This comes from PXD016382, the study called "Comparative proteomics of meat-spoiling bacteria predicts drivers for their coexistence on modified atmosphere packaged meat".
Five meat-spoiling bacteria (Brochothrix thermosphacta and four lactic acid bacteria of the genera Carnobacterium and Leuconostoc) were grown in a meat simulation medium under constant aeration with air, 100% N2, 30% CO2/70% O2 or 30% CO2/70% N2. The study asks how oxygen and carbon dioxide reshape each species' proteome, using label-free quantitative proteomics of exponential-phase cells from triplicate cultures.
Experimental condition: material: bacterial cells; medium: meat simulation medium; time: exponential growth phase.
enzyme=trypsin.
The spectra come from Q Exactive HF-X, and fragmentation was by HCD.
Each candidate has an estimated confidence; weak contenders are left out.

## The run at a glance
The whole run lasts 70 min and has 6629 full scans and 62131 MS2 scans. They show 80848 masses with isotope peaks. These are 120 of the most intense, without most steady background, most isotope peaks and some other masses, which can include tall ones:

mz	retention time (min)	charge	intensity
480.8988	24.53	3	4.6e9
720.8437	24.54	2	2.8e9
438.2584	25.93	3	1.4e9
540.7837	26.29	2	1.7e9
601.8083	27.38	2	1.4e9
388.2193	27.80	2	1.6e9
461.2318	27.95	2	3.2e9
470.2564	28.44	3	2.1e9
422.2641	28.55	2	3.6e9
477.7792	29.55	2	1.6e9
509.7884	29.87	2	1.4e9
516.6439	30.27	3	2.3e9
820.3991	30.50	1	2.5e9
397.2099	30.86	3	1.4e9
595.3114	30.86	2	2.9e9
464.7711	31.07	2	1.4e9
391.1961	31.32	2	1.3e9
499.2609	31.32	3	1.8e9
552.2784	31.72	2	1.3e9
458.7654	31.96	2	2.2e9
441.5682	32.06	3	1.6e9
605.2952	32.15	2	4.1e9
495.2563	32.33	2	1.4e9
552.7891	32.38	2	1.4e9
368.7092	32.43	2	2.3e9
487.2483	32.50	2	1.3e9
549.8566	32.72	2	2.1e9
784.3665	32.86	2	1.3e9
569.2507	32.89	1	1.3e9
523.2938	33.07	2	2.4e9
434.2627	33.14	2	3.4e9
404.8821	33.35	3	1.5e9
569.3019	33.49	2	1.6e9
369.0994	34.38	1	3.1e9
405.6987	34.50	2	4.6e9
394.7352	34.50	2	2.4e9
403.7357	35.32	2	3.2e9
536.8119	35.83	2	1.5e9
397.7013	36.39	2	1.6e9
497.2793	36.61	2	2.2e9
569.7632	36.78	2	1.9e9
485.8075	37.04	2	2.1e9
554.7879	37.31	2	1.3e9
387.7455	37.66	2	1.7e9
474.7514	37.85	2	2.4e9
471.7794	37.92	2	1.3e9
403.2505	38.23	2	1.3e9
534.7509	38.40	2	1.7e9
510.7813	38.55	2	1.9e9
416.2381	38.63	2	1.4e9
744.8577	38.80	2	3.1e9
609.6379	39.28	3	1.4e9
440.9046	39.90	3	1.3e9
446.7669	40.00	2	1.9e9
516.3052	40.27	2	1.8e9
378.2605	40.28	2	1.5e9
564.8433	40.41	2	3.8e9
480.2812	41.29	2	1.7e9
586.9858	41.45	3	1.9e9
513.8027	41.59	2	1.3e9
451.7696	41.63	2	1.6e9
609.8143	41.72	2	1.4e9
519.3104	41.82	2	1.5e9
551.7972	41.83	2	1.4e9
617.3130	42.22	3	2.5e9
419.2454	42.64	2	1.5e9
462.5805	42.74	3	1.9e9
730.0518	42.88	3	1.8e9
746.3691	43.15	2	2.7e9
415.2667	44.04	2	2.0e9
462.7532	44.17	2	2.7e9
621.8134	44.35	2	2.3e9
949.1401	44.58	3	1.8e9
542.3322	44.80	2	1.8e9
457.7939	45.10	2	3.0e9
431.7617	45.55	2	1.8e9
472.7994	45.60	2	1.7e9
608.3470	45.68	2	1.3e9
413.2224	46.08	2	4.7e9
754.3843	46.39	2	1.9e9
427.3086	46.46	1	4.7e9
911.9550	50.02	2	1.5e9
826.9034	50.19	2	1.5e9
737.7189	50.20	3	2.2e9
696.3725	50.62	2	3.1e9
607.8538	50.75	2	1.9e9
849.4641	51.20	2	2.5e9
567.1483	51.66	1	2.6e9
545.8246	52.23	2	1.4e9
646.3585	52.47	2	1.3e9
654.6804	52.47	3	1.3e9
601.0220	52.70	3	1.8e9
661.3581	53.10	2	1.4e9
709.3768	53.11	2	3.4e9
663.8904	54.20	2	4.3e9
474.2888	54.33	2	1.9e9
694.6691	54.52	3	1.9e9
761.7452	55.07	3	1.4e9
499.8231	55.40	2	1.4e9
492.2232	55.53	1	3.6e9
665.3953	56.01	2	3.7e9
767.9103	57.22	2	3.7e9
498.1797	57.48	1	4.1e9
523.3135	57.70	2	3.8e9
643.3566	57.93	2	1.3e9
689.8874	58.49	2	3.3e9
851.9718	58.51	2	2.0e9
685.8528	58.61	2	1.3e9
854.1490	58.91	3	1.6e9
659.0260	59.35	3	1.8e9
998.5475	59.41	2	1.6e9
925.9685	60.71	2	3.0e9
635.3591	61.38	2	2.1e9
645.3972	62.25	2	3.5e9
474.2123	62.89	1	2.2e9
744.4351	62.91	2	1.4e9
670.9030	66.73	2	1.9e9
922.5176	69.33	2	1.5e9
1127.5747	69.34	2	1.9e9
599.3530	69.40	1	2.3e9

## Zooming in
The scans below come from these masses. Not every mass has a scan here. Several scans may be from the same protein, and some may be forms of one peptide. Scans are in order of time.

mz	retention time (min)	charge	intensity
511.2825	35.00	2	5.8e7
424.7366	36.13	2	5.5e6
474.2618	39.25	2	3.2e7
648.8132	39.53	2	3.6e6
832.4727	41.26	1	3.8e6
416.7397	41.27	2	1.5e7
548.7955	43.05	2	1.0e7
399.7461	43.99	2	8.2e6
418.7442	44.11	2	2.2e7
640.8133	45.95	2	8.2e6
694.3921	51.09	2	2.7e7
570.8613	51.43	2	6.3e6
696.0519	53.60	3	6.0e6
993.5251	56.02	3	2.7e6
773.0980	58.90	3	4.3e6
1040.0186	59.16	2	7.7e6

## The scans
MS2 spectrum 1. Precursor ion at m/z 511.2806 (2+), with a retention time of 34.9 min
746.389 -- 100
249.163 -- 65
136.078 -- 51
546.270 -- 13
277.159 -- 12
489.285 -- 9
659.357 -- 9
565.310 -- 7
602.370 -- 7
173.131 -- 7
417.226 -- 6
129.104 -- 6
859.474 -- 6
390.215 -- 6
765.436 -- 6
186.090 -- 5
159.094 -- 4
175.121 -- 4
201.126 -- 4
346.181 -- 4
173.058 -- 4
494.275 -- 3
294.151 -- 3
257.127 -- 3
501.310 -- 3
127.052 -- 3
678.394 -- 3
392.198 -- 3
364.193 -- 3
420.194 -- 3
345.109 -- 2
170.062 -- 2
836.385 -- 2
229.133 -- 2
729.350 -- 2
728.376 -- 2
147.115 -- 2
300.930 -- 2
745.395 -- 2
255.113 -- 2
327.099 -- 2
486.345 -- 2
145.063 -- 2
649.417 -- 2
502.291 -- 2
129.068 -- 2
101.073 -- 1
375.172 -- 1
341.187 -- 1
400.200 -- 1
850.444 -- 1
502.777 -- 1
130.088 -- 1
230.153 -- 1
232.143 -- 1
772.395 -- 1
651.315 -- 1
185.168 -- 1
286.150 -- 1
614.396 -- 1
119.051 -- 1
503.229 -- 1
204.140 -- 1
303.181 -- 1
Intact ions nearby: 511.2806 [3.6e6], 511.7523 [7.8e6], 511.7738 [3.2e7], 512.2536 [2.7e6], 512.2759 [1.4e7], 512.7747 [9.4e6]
Proposed peptide: AGGAYIVGTGR (0.99)
Identified fragments:
- imm(Y), 136.078
- y5, 489.285
- y6, 602.370
- y4, 390.215
- y7, 765.436
- b3, 186.090
- y1, 175.121
- b4, 257.127
- a5, 392.198
- b5, 420.194
- a4, 229.133
- b2, 129.068
- a2, 101.073
- y2, 232.143
Apparently also in the isolation window: GDGDIASLM(+15.99)K/2 at m/z 511.75, with y1 147.115, b2 173.058, y2 294.151, b4 345.109, y5 565.310, y6 678.394, b8 729.350, y8 850.444

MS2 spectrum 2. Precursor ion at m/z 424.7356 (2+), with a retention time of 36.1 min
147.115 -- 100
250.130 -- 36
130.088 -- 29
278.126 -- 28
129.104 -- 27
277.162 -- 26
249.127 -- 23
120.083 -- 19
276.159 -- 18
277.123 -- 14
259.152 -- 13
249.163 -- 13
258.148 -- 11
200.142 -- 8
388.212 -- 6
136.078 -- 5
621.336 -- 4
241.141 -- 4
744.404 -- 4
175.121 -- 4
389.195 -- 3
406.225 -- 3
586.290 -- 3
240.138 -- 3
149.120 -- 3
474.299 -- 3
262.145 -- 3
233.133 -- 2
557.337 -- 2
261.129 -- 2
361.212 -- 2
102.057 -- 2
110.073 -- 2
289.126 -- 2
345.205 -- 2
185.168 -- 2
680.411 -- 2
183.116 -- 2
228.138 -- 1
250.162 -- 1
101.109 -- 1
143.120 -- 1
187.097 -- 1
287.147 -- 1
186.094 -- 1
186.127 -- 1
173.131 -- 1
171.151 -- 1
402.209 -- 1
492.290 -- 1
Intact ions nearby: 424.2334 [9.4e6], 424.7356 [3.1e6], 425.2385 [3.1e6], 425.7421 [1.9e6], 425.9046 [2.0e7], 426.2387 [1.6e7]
Proposed peptide: NLM(+15.99)IVDK (0.99)
Identified fragments:
- y1, 147.115
- y1-NH3, 130.088
- y1-H2O, 129.104
- a2, 200.142
- y5, 621.336
- y4, 474.299
- y2, 262.145
- y5-CH4SO, 557.337
- y3, 361.212
- b2, 228.138
- imm(K), 101.109

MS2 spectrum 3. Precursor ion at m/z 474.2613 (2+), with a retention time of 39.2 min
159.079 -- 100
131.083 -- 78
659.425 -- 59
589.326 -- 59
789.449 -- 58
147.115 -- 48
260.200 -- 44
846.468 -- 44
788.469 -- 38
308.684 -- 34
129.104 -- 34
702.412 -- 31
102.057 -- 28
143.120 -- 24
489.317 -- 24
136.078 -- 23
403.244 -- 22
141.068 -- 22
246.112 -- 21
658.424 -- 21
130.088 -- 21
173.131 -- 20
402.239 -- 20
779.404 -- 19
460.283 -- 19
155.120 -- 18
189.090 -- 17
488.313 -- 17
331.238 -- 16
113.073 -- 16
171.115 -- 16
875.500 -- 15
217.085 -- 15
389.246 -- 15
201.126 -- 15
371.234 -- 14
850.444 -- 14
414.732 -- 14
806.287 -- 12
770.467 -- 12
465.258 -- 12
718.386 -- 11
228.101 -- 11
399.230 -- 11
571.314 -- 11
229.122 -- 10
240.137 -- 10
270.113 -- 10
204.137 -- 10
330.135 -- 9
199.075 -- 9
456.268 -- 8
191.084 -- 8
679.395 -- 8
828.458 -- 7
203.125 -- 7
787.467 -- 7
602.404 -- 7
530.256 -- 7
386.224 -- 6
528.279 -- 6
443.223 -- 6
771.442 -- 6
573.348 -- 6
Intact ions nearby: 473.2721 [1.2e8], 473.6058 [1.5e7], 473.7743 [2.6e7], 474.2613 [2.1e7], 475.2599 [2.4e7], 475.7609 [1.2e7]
Proposed peptide: TGSLEEALK (0.99)
Identified fragments:
- b2, 159.079
- a2, 131.083
- y5, 589.326
- y7, 789.449
- y1, 147.115
- y2, 260.200
- y8, 846.468
- y1-H2O, 129.104
- y6, 702.412
- imm(E), 102.057
- b2-H2O, 141.068
- b3, 246.112
- y1-NH3, 130.088
- SL-CO internal, 173.131
- y4, 460.283
- y3, 331.238
- SL internal, 201.126
- y8-H2O++, 414.732
- prec-H2O++, 465.258
- b3-H2O, 228.101
- y5-H2O, 571.314
- EEA internal, 330.135
- y8-H2O, 828.458
- y7-H2O++, 386.224
- LEEA internal, 443.223
- y7-H2O, 771.442

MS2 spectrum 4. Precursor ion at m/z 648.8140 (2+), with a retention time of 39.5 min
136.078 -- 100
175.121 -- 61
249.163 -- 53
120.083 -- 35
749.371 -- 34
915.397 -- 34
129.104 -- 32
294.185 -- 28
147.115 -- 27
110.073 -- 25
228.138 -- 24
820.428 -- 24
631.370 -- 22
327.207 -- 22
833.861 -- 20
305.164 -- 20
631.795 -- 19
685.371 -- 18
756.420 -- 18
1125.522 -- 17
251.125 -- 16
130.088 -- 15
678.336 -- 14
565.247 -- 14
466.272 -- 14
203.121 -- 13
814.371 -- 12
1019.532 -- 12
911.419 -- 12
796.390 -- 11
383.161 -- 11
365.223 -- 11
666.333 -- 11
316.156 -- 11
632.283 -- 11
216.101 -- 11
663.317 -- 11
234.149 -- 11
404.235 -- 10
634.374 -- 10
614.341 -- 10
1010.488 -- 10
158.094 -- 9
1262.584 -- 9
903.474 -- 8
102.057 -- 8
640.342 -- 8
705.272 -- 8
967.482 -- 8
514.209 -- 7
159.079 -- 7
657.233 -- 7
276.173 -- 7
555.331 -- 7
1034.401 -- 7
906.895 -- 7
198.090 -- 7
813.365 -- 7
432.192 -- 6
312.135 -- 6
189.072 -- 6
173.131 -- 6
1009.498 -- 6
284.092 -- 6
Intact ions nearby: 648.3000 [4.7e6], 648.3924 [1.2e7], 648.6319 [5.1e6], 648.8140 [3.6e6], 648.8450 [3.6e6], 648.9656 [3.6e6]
Proposed peptide: GGTNFAAIENM(+15.99)R (0.99)
Identified fragments:
- y1, 175.121
- imm(F), 120.083
- y6, 749.371
- y6-CH4SO, 685.371
- y5, 678.336
- y4, 565.247
- b3, 216.101
- y1-NH3, 158.094
- imm(E), 102.057
- y8, 967.482
- b3-H2O, 198.090
- b4-H2O, 312.135

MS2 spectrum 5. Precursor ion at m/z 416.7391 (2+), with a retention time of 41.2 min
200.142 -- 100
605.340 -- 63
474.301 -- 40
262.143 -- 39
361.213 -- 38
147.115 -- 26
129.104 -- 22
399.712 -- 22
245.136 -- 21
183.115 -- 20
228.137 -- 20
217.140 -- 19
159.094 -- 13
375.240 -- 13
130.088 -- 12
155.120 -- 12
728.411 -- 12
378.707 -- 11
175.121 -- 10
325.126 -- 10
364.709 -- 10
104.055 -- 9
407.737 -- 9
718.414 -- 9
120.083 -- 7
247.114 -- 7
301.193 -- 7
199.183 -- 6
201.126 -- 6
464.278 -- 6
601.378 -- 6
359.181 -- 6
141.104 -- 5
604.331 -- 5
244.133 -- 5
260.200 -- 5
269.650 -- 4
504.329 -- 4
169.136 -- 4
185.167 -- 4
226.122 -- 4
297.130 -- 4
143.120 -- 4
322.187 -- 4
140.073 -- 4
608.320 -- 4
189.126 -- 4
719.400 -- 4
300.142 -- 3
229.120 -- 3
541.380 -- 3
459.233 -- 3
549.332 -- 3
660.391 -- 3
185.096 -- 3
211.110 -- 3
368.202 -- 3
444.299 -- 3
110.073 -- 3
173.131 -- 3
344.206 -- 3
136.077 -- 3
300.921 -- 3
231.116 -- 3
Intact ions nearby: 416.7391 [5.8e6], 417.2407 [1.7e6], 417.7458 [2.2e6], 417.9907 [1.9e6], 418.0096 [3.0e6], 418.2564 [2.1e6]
Against scan 2, this peptide measures about 15.99 Da lighter. The peaks in common include that scan's b2, y1, y2, y3 and y4. Moved by the same mass: that scan's y5 to 605.340.
Proposed peptide: NLMIVDK (0.99)
Identified fragments:
- a2, 200.142
- y5, 605.340
- y4, 474.301
- y2, 262.143
- y3, 361.213
- y1, 147.115
- y1-H2O, 129.104
- LM internal, 245.136
- b2, 228.137
- LM-CO internal, 217.140
- y1-NH3, 130.088
- imm(M), 104.055
- prec-H2O++, 407.737
- b3, 359.181
- y2-H2O, 244.133
- MIVD internal, 459.233
- b2-NH3, 211.110
- MIV internal, 344.206

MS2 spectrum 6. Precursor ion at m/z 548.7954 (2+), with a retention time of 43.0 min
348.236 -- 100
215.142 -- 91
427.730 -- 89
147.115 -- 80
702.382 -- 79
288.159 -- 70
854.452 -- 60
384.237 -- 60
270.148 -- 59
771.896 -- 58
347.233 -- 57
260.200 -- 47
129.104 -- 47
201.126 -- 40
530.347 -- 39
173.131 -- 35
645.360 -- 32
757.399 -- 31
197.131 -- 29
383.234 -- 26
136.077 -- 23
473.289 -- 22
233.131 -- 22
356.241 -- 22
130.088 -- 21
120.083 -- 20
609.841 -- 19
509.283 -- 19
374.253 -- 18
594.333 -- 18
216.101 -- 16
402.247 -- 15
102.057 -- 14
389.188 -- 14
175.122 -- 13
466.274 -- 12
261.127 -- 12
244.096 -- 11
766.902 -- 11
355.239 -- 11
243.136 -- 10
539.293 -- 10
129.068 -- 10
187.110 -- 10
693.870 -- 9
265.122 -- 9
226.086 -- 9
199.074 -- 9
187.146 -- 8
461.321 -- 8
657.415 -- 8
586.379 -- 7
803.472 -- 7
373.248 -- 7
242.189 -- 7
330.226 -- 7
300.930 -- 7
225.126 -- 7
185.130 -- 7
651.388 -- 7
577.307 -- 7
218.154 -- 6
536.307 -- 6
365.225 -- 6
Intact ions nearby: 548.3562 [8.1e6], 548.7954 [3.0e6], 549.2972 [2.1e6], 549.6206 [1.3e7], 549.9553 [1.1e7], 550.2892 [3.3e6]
Proposed peptide: EIPYQTFAK (0.99)
Identified fragments:
- a2, 215.142
- y7++, 427.730
- y1, 147.115
- y7, 854.452
- y1-H2O, 129.104
- y2-NH3, 201.126
- y6, 757.399
- imm(Y), 136.077
- y1-NH3, 130.088
- imm(F), 120.083
- y5, 594.333
- a1, 102.057
- PYQ internal, 389.188
- y4, 466.274
- b2, 243.136
- b2-H2O, 225.126
- y5-NH3, 577.307
- y2, 218.154
- y3, 365.225

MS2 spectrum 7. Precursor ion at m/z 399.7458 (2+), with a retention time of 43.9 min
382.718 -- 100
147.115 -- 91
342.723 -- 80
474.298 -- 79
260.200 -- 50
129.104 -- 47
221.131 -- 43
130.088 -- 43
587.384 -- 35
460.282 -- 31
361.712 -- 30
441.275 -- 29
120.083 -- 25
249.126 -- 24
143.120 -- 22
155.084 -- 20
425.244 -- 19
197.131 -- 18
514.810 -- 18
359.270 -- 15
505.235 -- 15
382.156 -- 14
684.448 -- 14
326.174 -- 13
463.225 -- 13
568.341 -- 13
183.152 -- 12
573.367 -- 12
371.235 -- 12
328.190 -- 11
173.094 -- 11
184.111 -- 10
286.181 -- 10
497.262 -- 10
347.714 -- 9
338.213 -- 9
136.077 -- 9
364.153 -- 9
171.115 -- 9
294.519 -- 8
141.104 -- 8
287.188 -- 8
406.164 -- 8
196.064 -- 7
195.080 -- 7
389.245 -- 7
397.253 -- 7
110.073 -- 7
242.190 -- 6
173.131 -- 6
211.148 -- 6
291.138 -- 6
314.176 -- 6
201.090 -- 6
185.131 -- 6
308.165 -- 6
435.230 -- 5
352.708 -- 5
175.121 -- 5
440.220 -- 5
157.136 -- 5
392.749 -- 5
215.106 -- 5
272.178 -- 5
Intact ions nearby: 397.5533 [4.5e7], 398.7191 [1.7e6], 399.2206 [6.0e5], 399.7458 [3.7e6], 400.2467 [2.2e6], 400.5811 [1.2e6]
Proposed peptide: NPLDVIK (0.99)
Identified fragments:
- y1, 147.115
- y6++, 342.723
- y4, 474.298
- y2, 260.200
- y1-H2O, 129.104
- y1-NH3, 130.088
- y5, 587.384
- LDVI internal, 441.275
- PLDV internal, 425.244
- y3, 359.270
- PLD internal, 326.174
- LDV internal, 328.190
- a2, 184.111
- b2-NH3, 195.080
- y2-H2O, 242.190
- b3-NH3, 308.165
- b4, 440.220

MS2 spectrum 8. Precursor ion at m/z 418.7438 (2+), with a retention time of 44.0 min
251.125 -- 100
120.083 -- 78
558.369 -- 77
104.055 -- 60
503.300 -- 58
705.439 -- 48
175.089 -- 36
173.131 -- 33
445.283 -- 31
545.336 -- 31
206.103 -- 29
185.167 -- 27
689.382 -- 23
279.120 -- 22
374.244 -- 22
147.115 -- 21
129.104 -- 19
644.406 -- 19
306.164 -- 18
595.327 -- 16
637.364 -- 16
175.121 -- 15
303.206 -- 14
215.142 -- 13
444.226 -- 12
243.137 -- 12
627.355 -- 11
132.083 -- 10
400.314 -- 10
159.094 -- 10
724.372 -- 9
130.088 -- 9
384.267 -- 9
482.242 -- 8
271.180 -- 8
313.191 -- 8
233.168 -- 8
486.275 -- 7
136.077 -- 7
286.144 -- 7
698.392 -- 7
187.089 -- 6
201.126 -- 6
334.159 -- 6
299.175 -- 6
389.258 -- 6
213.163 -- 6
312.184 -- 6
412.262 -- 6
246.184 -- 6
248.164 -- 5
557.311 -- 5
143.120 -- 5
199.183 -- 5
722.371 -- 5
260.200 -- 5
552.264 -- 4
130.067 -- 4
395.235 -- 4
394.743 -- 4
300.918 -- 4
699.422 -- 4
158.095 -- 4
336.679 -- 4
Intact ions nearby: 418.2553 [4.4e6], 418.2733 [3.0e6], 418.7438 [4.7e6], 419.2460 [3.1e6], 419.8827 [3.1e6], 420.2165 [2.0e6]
Proposed peptide: MFLAAGVK (0.99)
Identified fragments:
- a2, 251.125
- imm(F), 120.083
- y6, 558.369
- imm(M), 104.055
- y7, 705.439
- y5, 445.283
- b2, 279.120
- y4, 374.244
- y1, 147.115
- y1-H2O, 129.104
- y3, 303.206
- y1-NH3, 130.088
- LAAG internal, 313.191
- AAGV internal, 299.175
- y2, 246.184

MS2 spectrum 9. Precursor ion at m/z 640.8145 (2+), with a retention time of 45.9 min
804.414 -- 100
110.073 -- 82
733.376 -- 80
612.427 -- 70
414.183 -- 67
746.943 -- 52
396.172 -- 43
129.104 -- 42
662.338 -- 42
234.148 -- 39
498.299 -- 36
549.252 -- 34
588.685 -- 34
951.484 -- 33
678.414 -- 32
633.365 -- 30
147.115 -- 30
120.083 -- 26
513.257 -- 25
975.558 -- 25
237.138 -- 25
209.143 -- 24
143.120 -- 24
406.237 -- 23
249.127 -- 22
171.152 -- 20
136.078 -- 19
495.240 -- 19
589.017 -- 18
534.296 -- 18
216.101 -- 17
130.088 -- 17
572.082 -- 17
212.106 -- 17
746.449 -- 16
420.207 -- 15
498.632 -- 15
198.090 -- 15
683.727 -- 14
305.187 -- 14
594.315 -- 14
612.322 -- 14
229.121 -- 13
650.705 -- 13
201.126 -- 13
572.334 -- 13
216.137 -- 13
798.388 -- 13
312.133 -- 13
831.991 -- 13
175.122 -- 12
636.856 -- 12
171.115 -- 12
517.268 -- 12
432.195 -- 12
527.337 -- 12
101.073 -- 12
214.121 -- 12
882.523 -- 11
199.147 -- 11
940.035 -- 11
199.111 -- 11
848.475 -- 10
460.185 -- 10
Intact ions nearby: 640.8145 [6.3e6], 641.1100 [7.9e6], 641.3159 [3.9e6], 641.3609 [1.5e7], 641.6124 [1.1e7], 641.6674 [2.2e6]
Relative to scan 4, the neutral mass is about 16.00 Da lighter. Recurring here: scan 4's b3 and y1. Shifted by that mass: that scan's y4 to 549.252, y5 to 662.338, y6 to 733.376, y8 to 951.484.
Proposed peptide: GGTNFAAIENMR (0.99)
Identified fragments:
- y7, 804.414
- y6, 733.376
- y5, 662.338
- y4, 549.252
- y8, 951.484
- imm(F), 120.083
- b3, 216.101
- y3, 420.207
- b3-H2O, 198.090
- b4-H2O, 312.133
- y1, 175.122
- b5-NH3, 460.185

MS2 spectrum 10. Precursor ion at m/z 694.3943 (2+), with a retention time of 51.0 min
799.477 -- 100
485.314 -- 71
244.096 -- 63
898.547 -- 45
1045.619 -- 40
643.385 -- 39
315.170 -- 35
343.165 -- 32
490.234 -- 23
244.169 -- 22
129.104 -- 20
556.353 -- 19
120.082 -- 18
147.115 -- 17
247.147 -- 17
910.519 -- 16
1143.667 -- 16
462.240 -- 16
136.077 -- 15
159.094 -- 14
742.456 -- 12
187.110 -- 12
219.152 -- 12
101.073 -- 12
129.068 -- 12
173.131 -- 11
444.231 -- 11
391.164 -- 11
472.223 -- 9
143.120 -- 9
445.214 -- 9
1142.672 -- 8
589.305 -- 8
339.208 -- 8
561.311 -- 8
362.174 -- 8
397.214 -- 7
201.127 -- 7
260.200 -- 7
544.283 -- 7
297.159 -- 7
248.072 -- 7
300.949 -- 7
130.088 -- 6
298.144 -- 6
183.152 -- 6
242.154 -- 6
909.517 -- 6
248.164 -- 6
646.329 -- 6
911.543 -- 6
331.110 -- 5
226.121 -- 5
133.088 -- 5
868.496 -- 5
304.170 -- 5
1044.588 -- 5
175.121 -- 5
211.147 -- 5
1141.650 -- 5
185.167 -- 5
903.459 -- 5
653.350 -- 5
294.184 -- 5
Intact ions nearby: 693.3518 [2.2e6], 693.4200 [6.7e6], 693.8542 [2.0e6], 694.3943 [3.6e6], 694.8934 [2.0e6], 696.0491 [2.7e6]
Proposed peptide: GADVFVGVSAPGALK (0.99)
Identified fragments:
- y9, 799.477
- y5, 485.314
- b3, 244.096
- y10, 898.547
- y11, 1045.619
- y7, 643.385
- a4, 315.170
- b4, 343.165
- b5, 490.234
- y1-H2O, 129.104
- y6, 556.353
- imm(F), 120.082
- y1, 147.115
- VF internal, 247.147
- a5, 462.240
- y8, 742.456
- VS internal, 187.110
- VF-CO internal, 219.152
- a2, 101.073
- b2, 129.068
- b5-H2O, 472.223
- b6, 589.305
- PGAL internal, 339.208
- a6, 561.311
- DVF internal, 362.174
- y2, 260.200
- APGA internal, 297.159
- y1-NH3, 130.088
- GAL internal, 242.154
- b7, 646.329
- APG internal, 226.121
- FVG internal, 304.170

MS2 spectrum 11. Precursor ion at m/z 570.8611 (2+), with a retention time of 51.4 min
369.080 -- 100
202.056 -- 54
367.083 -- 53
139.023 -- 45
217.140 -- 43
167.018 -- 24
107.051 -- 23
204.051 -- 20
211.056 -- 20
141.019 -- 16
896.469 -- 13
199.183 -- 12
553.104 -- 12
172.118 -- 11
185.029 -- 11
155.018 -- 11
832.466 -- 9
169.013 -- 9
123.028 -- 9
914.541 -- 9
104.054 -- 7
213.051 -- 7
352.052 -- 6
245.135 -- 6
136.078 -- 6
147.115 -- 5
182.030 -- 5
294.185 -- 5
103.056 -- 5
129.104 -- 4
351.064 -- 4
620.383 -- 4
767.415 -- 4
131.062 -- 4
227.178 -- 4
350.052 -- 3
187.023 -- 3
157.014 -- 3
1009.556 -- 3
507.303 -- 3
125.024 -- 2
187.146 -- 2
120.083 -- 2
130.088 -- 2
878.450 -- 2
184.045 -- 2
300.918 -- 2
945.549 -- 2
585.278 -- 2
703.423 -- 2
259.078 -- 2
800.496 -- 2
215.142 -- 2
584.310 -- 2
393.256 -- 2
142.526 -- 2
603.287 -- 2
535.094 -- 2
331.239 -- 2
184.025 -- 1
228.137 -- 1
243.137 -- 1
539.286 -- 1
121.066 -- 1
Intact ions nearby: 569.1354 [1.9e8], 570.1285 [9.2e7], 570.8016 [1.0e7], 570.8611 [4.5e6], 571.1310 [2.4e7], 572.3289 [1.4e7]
Proposed peptide: IINGDLALIAK (0.90)
Identified fragments:
- a2, 199.183
- y9, 914.541
- y1, 147.115
- y1-H2O, 129.104
- b2, 227.178
- y1-NH3, 130.088
- y8, 800.496
- y3, 331.239

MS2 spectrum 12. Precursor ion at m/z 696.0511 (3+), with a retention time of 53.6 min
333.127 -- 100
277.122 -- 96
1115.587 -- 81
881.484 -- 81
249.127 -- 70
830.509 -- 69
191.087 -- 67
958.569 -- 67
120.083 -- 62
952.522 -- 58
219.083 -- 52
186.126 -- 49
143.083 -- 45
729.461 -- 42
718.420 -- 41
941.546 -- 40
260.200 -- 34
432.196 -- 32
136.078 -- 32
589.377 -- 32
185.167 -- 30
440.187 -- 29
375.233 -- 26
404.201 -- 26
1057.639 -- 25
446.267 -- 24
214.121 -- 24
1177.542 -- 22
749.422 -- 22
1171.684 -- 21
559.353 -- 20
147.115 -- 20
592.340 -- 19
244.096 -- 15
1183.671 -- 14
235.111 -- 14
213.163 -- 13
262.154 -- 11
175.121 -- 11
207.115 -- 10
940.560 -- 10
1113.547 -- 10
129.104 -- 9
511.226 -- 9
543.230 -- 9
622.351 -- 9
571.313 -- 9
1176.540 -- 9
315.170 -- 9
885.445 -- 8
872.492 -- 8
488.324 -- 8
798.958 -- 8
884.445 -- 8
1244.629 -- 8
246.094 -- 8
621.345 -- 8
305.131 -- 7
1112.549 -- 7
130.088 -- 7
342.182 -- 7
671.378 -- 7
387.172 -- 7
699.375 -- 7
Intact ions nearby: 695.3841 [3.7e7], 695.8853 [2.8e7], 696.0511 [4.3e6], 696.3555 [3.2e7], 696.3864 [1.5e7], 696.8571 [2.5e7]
Against scan 10, the neutral mass is about 698.36 Da heavier. The peaks in common include scan 10's b3. Moved by the same mass: scan 10's y2 to 958.569 (y7 here), y5 to 1183.671 (y10 here).
Proposed peptide: GADVFVGVSAPGALKQEWVR (0.90)
Identified fragments:
- y7, 958.569
- imm(F), 120.083
- y14++, 749.422
- y10++, 592.340
- b3, 244.096
- y10, 1183.671
- y1, 175.121
- y16++, 872.492
- y15++, 798.958
- y12++, 671.378
Apparently also in the isolation window: SMNVQTGLLADIK/2 at m/z 695.38, with y1 147.115, b2 219.083, y2 260.200, b3 333.127, b4 432.196, y4 446.267, y5 559.353, y7 729.461, y8 830.509, y10 1057.639, y11 1171.684

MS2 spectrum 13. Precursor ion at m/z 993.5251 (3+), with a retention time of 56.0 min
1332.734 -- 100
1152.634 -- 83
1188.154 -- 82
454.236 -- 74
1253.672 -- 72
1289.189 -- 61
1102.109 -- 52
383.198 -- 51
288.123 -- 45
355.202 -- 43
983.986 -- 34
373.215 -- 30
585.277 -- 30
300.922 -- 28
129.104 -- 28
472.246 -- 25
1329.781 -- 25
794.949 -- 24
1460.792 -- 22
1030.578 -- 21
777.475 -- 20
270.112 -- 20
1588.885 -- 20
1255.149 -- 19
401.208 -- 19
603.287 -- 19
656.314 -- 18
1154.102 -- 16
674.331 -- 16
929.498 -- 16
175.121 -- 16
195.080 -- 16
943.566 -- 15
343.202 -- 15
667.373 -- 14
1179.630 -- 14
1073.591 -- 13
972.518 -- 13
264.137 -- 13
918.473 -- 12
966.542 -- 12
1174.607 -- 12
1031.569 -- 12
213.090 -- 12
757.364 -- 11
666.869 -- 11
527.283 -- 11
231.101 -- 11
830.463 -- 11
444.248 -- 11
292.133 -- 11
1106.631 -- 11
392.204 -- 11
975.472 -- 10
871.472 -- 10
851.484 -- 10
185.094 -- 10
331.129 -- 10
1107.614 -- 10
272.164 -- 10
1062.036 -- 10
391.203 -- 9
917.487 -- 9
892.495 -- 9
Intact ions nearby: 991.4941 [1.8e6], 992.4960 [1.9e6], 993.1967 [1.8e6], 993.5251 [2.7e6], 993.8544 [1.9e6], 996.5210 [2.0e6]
Proposed peptide: ETGLAMATGSQSAAIKQPELTDTFQIIR picked at isotope +1 (0.99)
Identified fragments:
- y11, 1332.734
- y21++, 1152.634
- y22++, 1188.154
- b5-H2O, 454.236
- y23++, 1253.672
- y24++, 1289.189
- y20++, 1102.109
- b4-H2O, 383.198
- b3, 288.123
- a4, 373.215
- b6-H2O, 585.277
- b5, 472.246
- y13++, 794.949
- y12, 1460.792
- y6, 777.475
- b3-H2O, 270.112
- y13, 1588.885
- b4, 401.208
- b6, 603.287
- b7-H2O, 656.314
- b7, 674.331
- y1, 175.121
- TGLA internal, 343.202
- y11++ 13C, 667.373
- y22-NH3++, 1179.630
- y19++, 1073.591
- b2-H2O, 213.090
- b8-H2O, 757.364
- y11++, 666.869
- b2, 231.101
- a5, 444.248
- y9, 1106.631
- y14++, 851.484
- TGL internal, 272.164
- y7, 892.495

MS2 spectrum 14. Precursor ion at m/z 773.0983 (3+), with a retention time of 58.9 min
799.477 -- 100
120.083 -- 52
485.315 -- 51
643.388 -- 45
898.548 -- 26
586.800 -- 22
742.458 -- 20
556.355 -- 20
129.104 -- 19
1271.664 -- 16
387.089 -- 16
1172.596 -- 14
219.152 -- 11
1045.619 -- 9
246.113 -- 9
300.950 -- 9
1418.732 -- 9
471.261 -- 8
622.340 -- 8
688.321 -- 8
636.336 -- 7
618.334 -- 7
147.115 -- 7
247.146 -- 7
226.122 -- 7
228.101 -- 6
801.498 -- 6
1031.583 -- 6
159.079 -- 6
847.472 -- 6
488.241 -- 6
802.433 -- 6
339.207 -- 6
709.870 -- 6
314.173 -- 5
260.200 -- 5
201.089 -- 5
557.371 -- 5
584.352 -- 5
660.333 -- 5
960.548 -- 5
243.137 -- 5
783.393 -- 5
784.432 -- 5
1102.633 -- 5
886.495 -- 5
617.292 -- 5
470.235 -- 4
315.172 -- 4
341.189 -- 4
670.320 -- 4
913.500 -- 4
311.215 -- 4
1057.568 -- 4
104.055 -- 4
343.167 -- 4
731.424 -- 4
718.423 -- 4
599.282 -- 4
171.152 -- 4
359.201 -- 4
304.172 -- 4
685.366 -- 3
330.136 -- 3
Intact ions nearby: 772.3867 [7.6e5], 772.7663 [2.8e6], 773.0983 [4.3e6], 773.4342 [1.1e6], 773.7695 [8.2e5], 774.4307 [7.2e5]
Proposed peptide: TGSLEEALKGADVFVGVSAPGALK picked at isotope +1 (0.99)
Identified fragments:
- y9, 799.477
- imm(F), 120.083
- y5, 485.315
- y7, 643.388
- y10, 898.548
- b12++, 586.800
- y8, 742.458
- y6, 556.355
- y1-H2O, 129.104
- b13, 1271.664
- b12, 1172.596
- VF-CO internal, 219.152
- y11, 1045.619
- b3, 246.113
- b14, 1418.732
- b7, 688.321
- b13++, 636.336
- y1, 147.115
- VF internal, 247.146
- APG internal, 226.122
- b3-H2O, 228.101
- b2, 159.079
- b5, 488.241
- PGAL internal, 339.207
- b14++, 709.870
- EAL internal, 314.173
- y2, 260.200
- EA internal, 201.089
- a7, 660.333
- LE internal, 243.137
- b8-H2O, 783.393
- b6, 617.292
- b5-H2O, 470.235
- GVSA internal, 315.172
- b4-H2O, 341.189
- b7-H2O, 670.320
- b11, 1057.568
- GADV internal, 343.167
- b6-H2O, 599.282
- b4, 359.201
- FVG internal, 304.172
- EEA internal, 330.136

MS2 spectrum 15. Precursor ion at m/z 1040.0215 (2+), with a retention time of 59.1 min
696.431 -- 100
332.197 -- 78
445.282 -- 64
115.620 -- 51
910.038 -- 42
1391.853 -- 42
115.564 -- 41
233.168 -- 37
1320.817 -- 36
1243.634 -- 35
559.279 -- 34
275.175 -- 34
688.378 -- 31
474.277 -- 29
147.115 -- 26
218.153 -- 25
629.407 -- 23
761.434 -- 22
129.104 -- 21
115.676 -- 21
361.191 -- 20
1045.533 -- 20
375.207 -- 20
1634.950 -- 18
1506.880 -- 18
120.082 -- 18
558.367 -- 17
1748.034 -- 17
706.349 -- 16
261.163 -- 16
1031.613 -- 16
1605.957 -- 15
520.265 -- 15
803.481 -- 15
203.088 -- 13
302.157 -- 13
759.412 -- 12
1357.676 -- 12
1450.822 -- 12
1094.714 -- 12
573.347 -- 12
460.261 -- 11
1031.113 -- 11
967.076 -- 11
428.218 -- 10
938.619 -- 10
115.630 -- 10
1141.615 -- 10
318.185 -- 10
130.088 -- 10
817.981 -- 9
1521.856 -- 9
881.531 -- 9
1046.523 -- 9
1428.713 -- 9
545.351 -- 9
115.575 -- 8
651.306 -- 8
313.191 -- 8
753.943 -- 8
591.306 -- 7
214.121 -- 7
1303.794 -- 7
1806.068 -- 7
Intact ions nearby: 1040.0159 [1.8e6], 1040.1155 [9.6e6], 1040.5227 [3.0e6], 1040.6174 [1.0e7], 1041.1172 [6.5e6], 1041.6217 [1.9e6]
Proposed peptide: AMVFAMANPTPEIFPDEAK (0.90)
Identified fragments:
- y11, 1243.634
- y5, 559.279
- y1, 147.115
- y2, 218.153
- y1-H2O, 129.104
- y9, 1045.533
- imm(F), 120.082
- y6, 706.349
- b5, 520.265
- b2, 203.088
- b3, 302.157
- y12, 1357.676
- y1-NH3, 130.088
- y13, 1428.713
- b6, 651.306
Apparently also in the isolation window: FIGGVVDAPERPLVAILGGAK/2 at m/z 1040.12, with b2 261.163, y3 275.175, b3 318.185, y4 332.197, b4 375.207, y5 445.282, b5 474.277, y6 558.367, b6 573.347, y7 629.407, b7 688.378, b8 759.412, y10 938.619, y11 1094.714, b11 1141.615, y13 1320.817, y14 1391.853, b14 1450.822, y15 1506.880, b15 1521.856, y16 1605.957, b16 1634.950, b17 1748.034

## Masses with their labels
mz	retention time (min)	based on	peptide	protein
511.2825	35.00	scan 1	AGGAYIVGTGR	NADP-dependent malic enzyme (A0AAW9K4X3)
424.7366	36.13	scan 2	NLM(+15.99)IVDK	NADP-dependent malic enzyme (A0AAW9K4X3)
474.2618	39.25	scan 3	TGSLEEALK	NADP-dependent malic enzyme (A0AAW9K4X3)
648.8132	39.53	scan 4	GGTNFAAIENM(+15.99)R	fni
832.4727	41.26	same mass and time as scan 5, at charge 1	NLMIVDK	NADP-dependent malic enzyme (A0AAW9K4X3)
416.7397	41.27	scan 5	NLMIVDK	NADP-dependent malic enzyme (A0AAW9K4X3)
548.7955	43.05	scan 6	EIPYQTFAK	fni
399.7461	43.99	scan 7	NPLDVIK	fni
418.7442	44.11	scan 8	MFLAAGVK	NADP-dependent malic enzyme (A0AAW9K4X3)
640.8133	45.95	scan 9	GGTNFAAIENMR	fni
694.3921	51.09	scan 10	GADVFVGVSAPGALK	NADP-dependent malic enzyme (A0AAW9K4X3)
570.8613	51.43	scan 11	IINGDLALIAK	fni
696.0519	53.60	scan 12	GADVFVGVSAPGALKQEWVR	NADP-dependent malic enzyme (A0AAW9K4X3)
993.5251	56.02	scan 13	ETGLAMATGSQSAAIKQPELTDTFQIIR picked at isotope +1	fni
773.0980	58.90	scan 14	TGSLEEALKGADVFVGVSAPGALK picked at isotope +1	NADP-dependent malic enzyme (A0AAW9K4X3)
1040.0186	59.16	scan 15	AMVFAMANPTPEIFPDEAK	NADP-dependent malic enzyme (A0AAW9K4X3)

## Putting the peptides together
- Scans 1, 2, 3, 5, 8, 10, 12, 14 and 15: 8 peptides of NADP-dependent malic enzyme (RAK27_14050, A0AAW9K4X3). These scans cover residues 203-217, 245-273 and 279-308 of its 384 residues.
- Scans 4, 6, 7, 9, 11 and 13: 5 peptides of Isopentenyl-diphosphate delta-isomerase (fni, A0AAW9JZC8). These scans cover residues 73-111, 212-223, 263-269 and 341-349 of its 354 residues.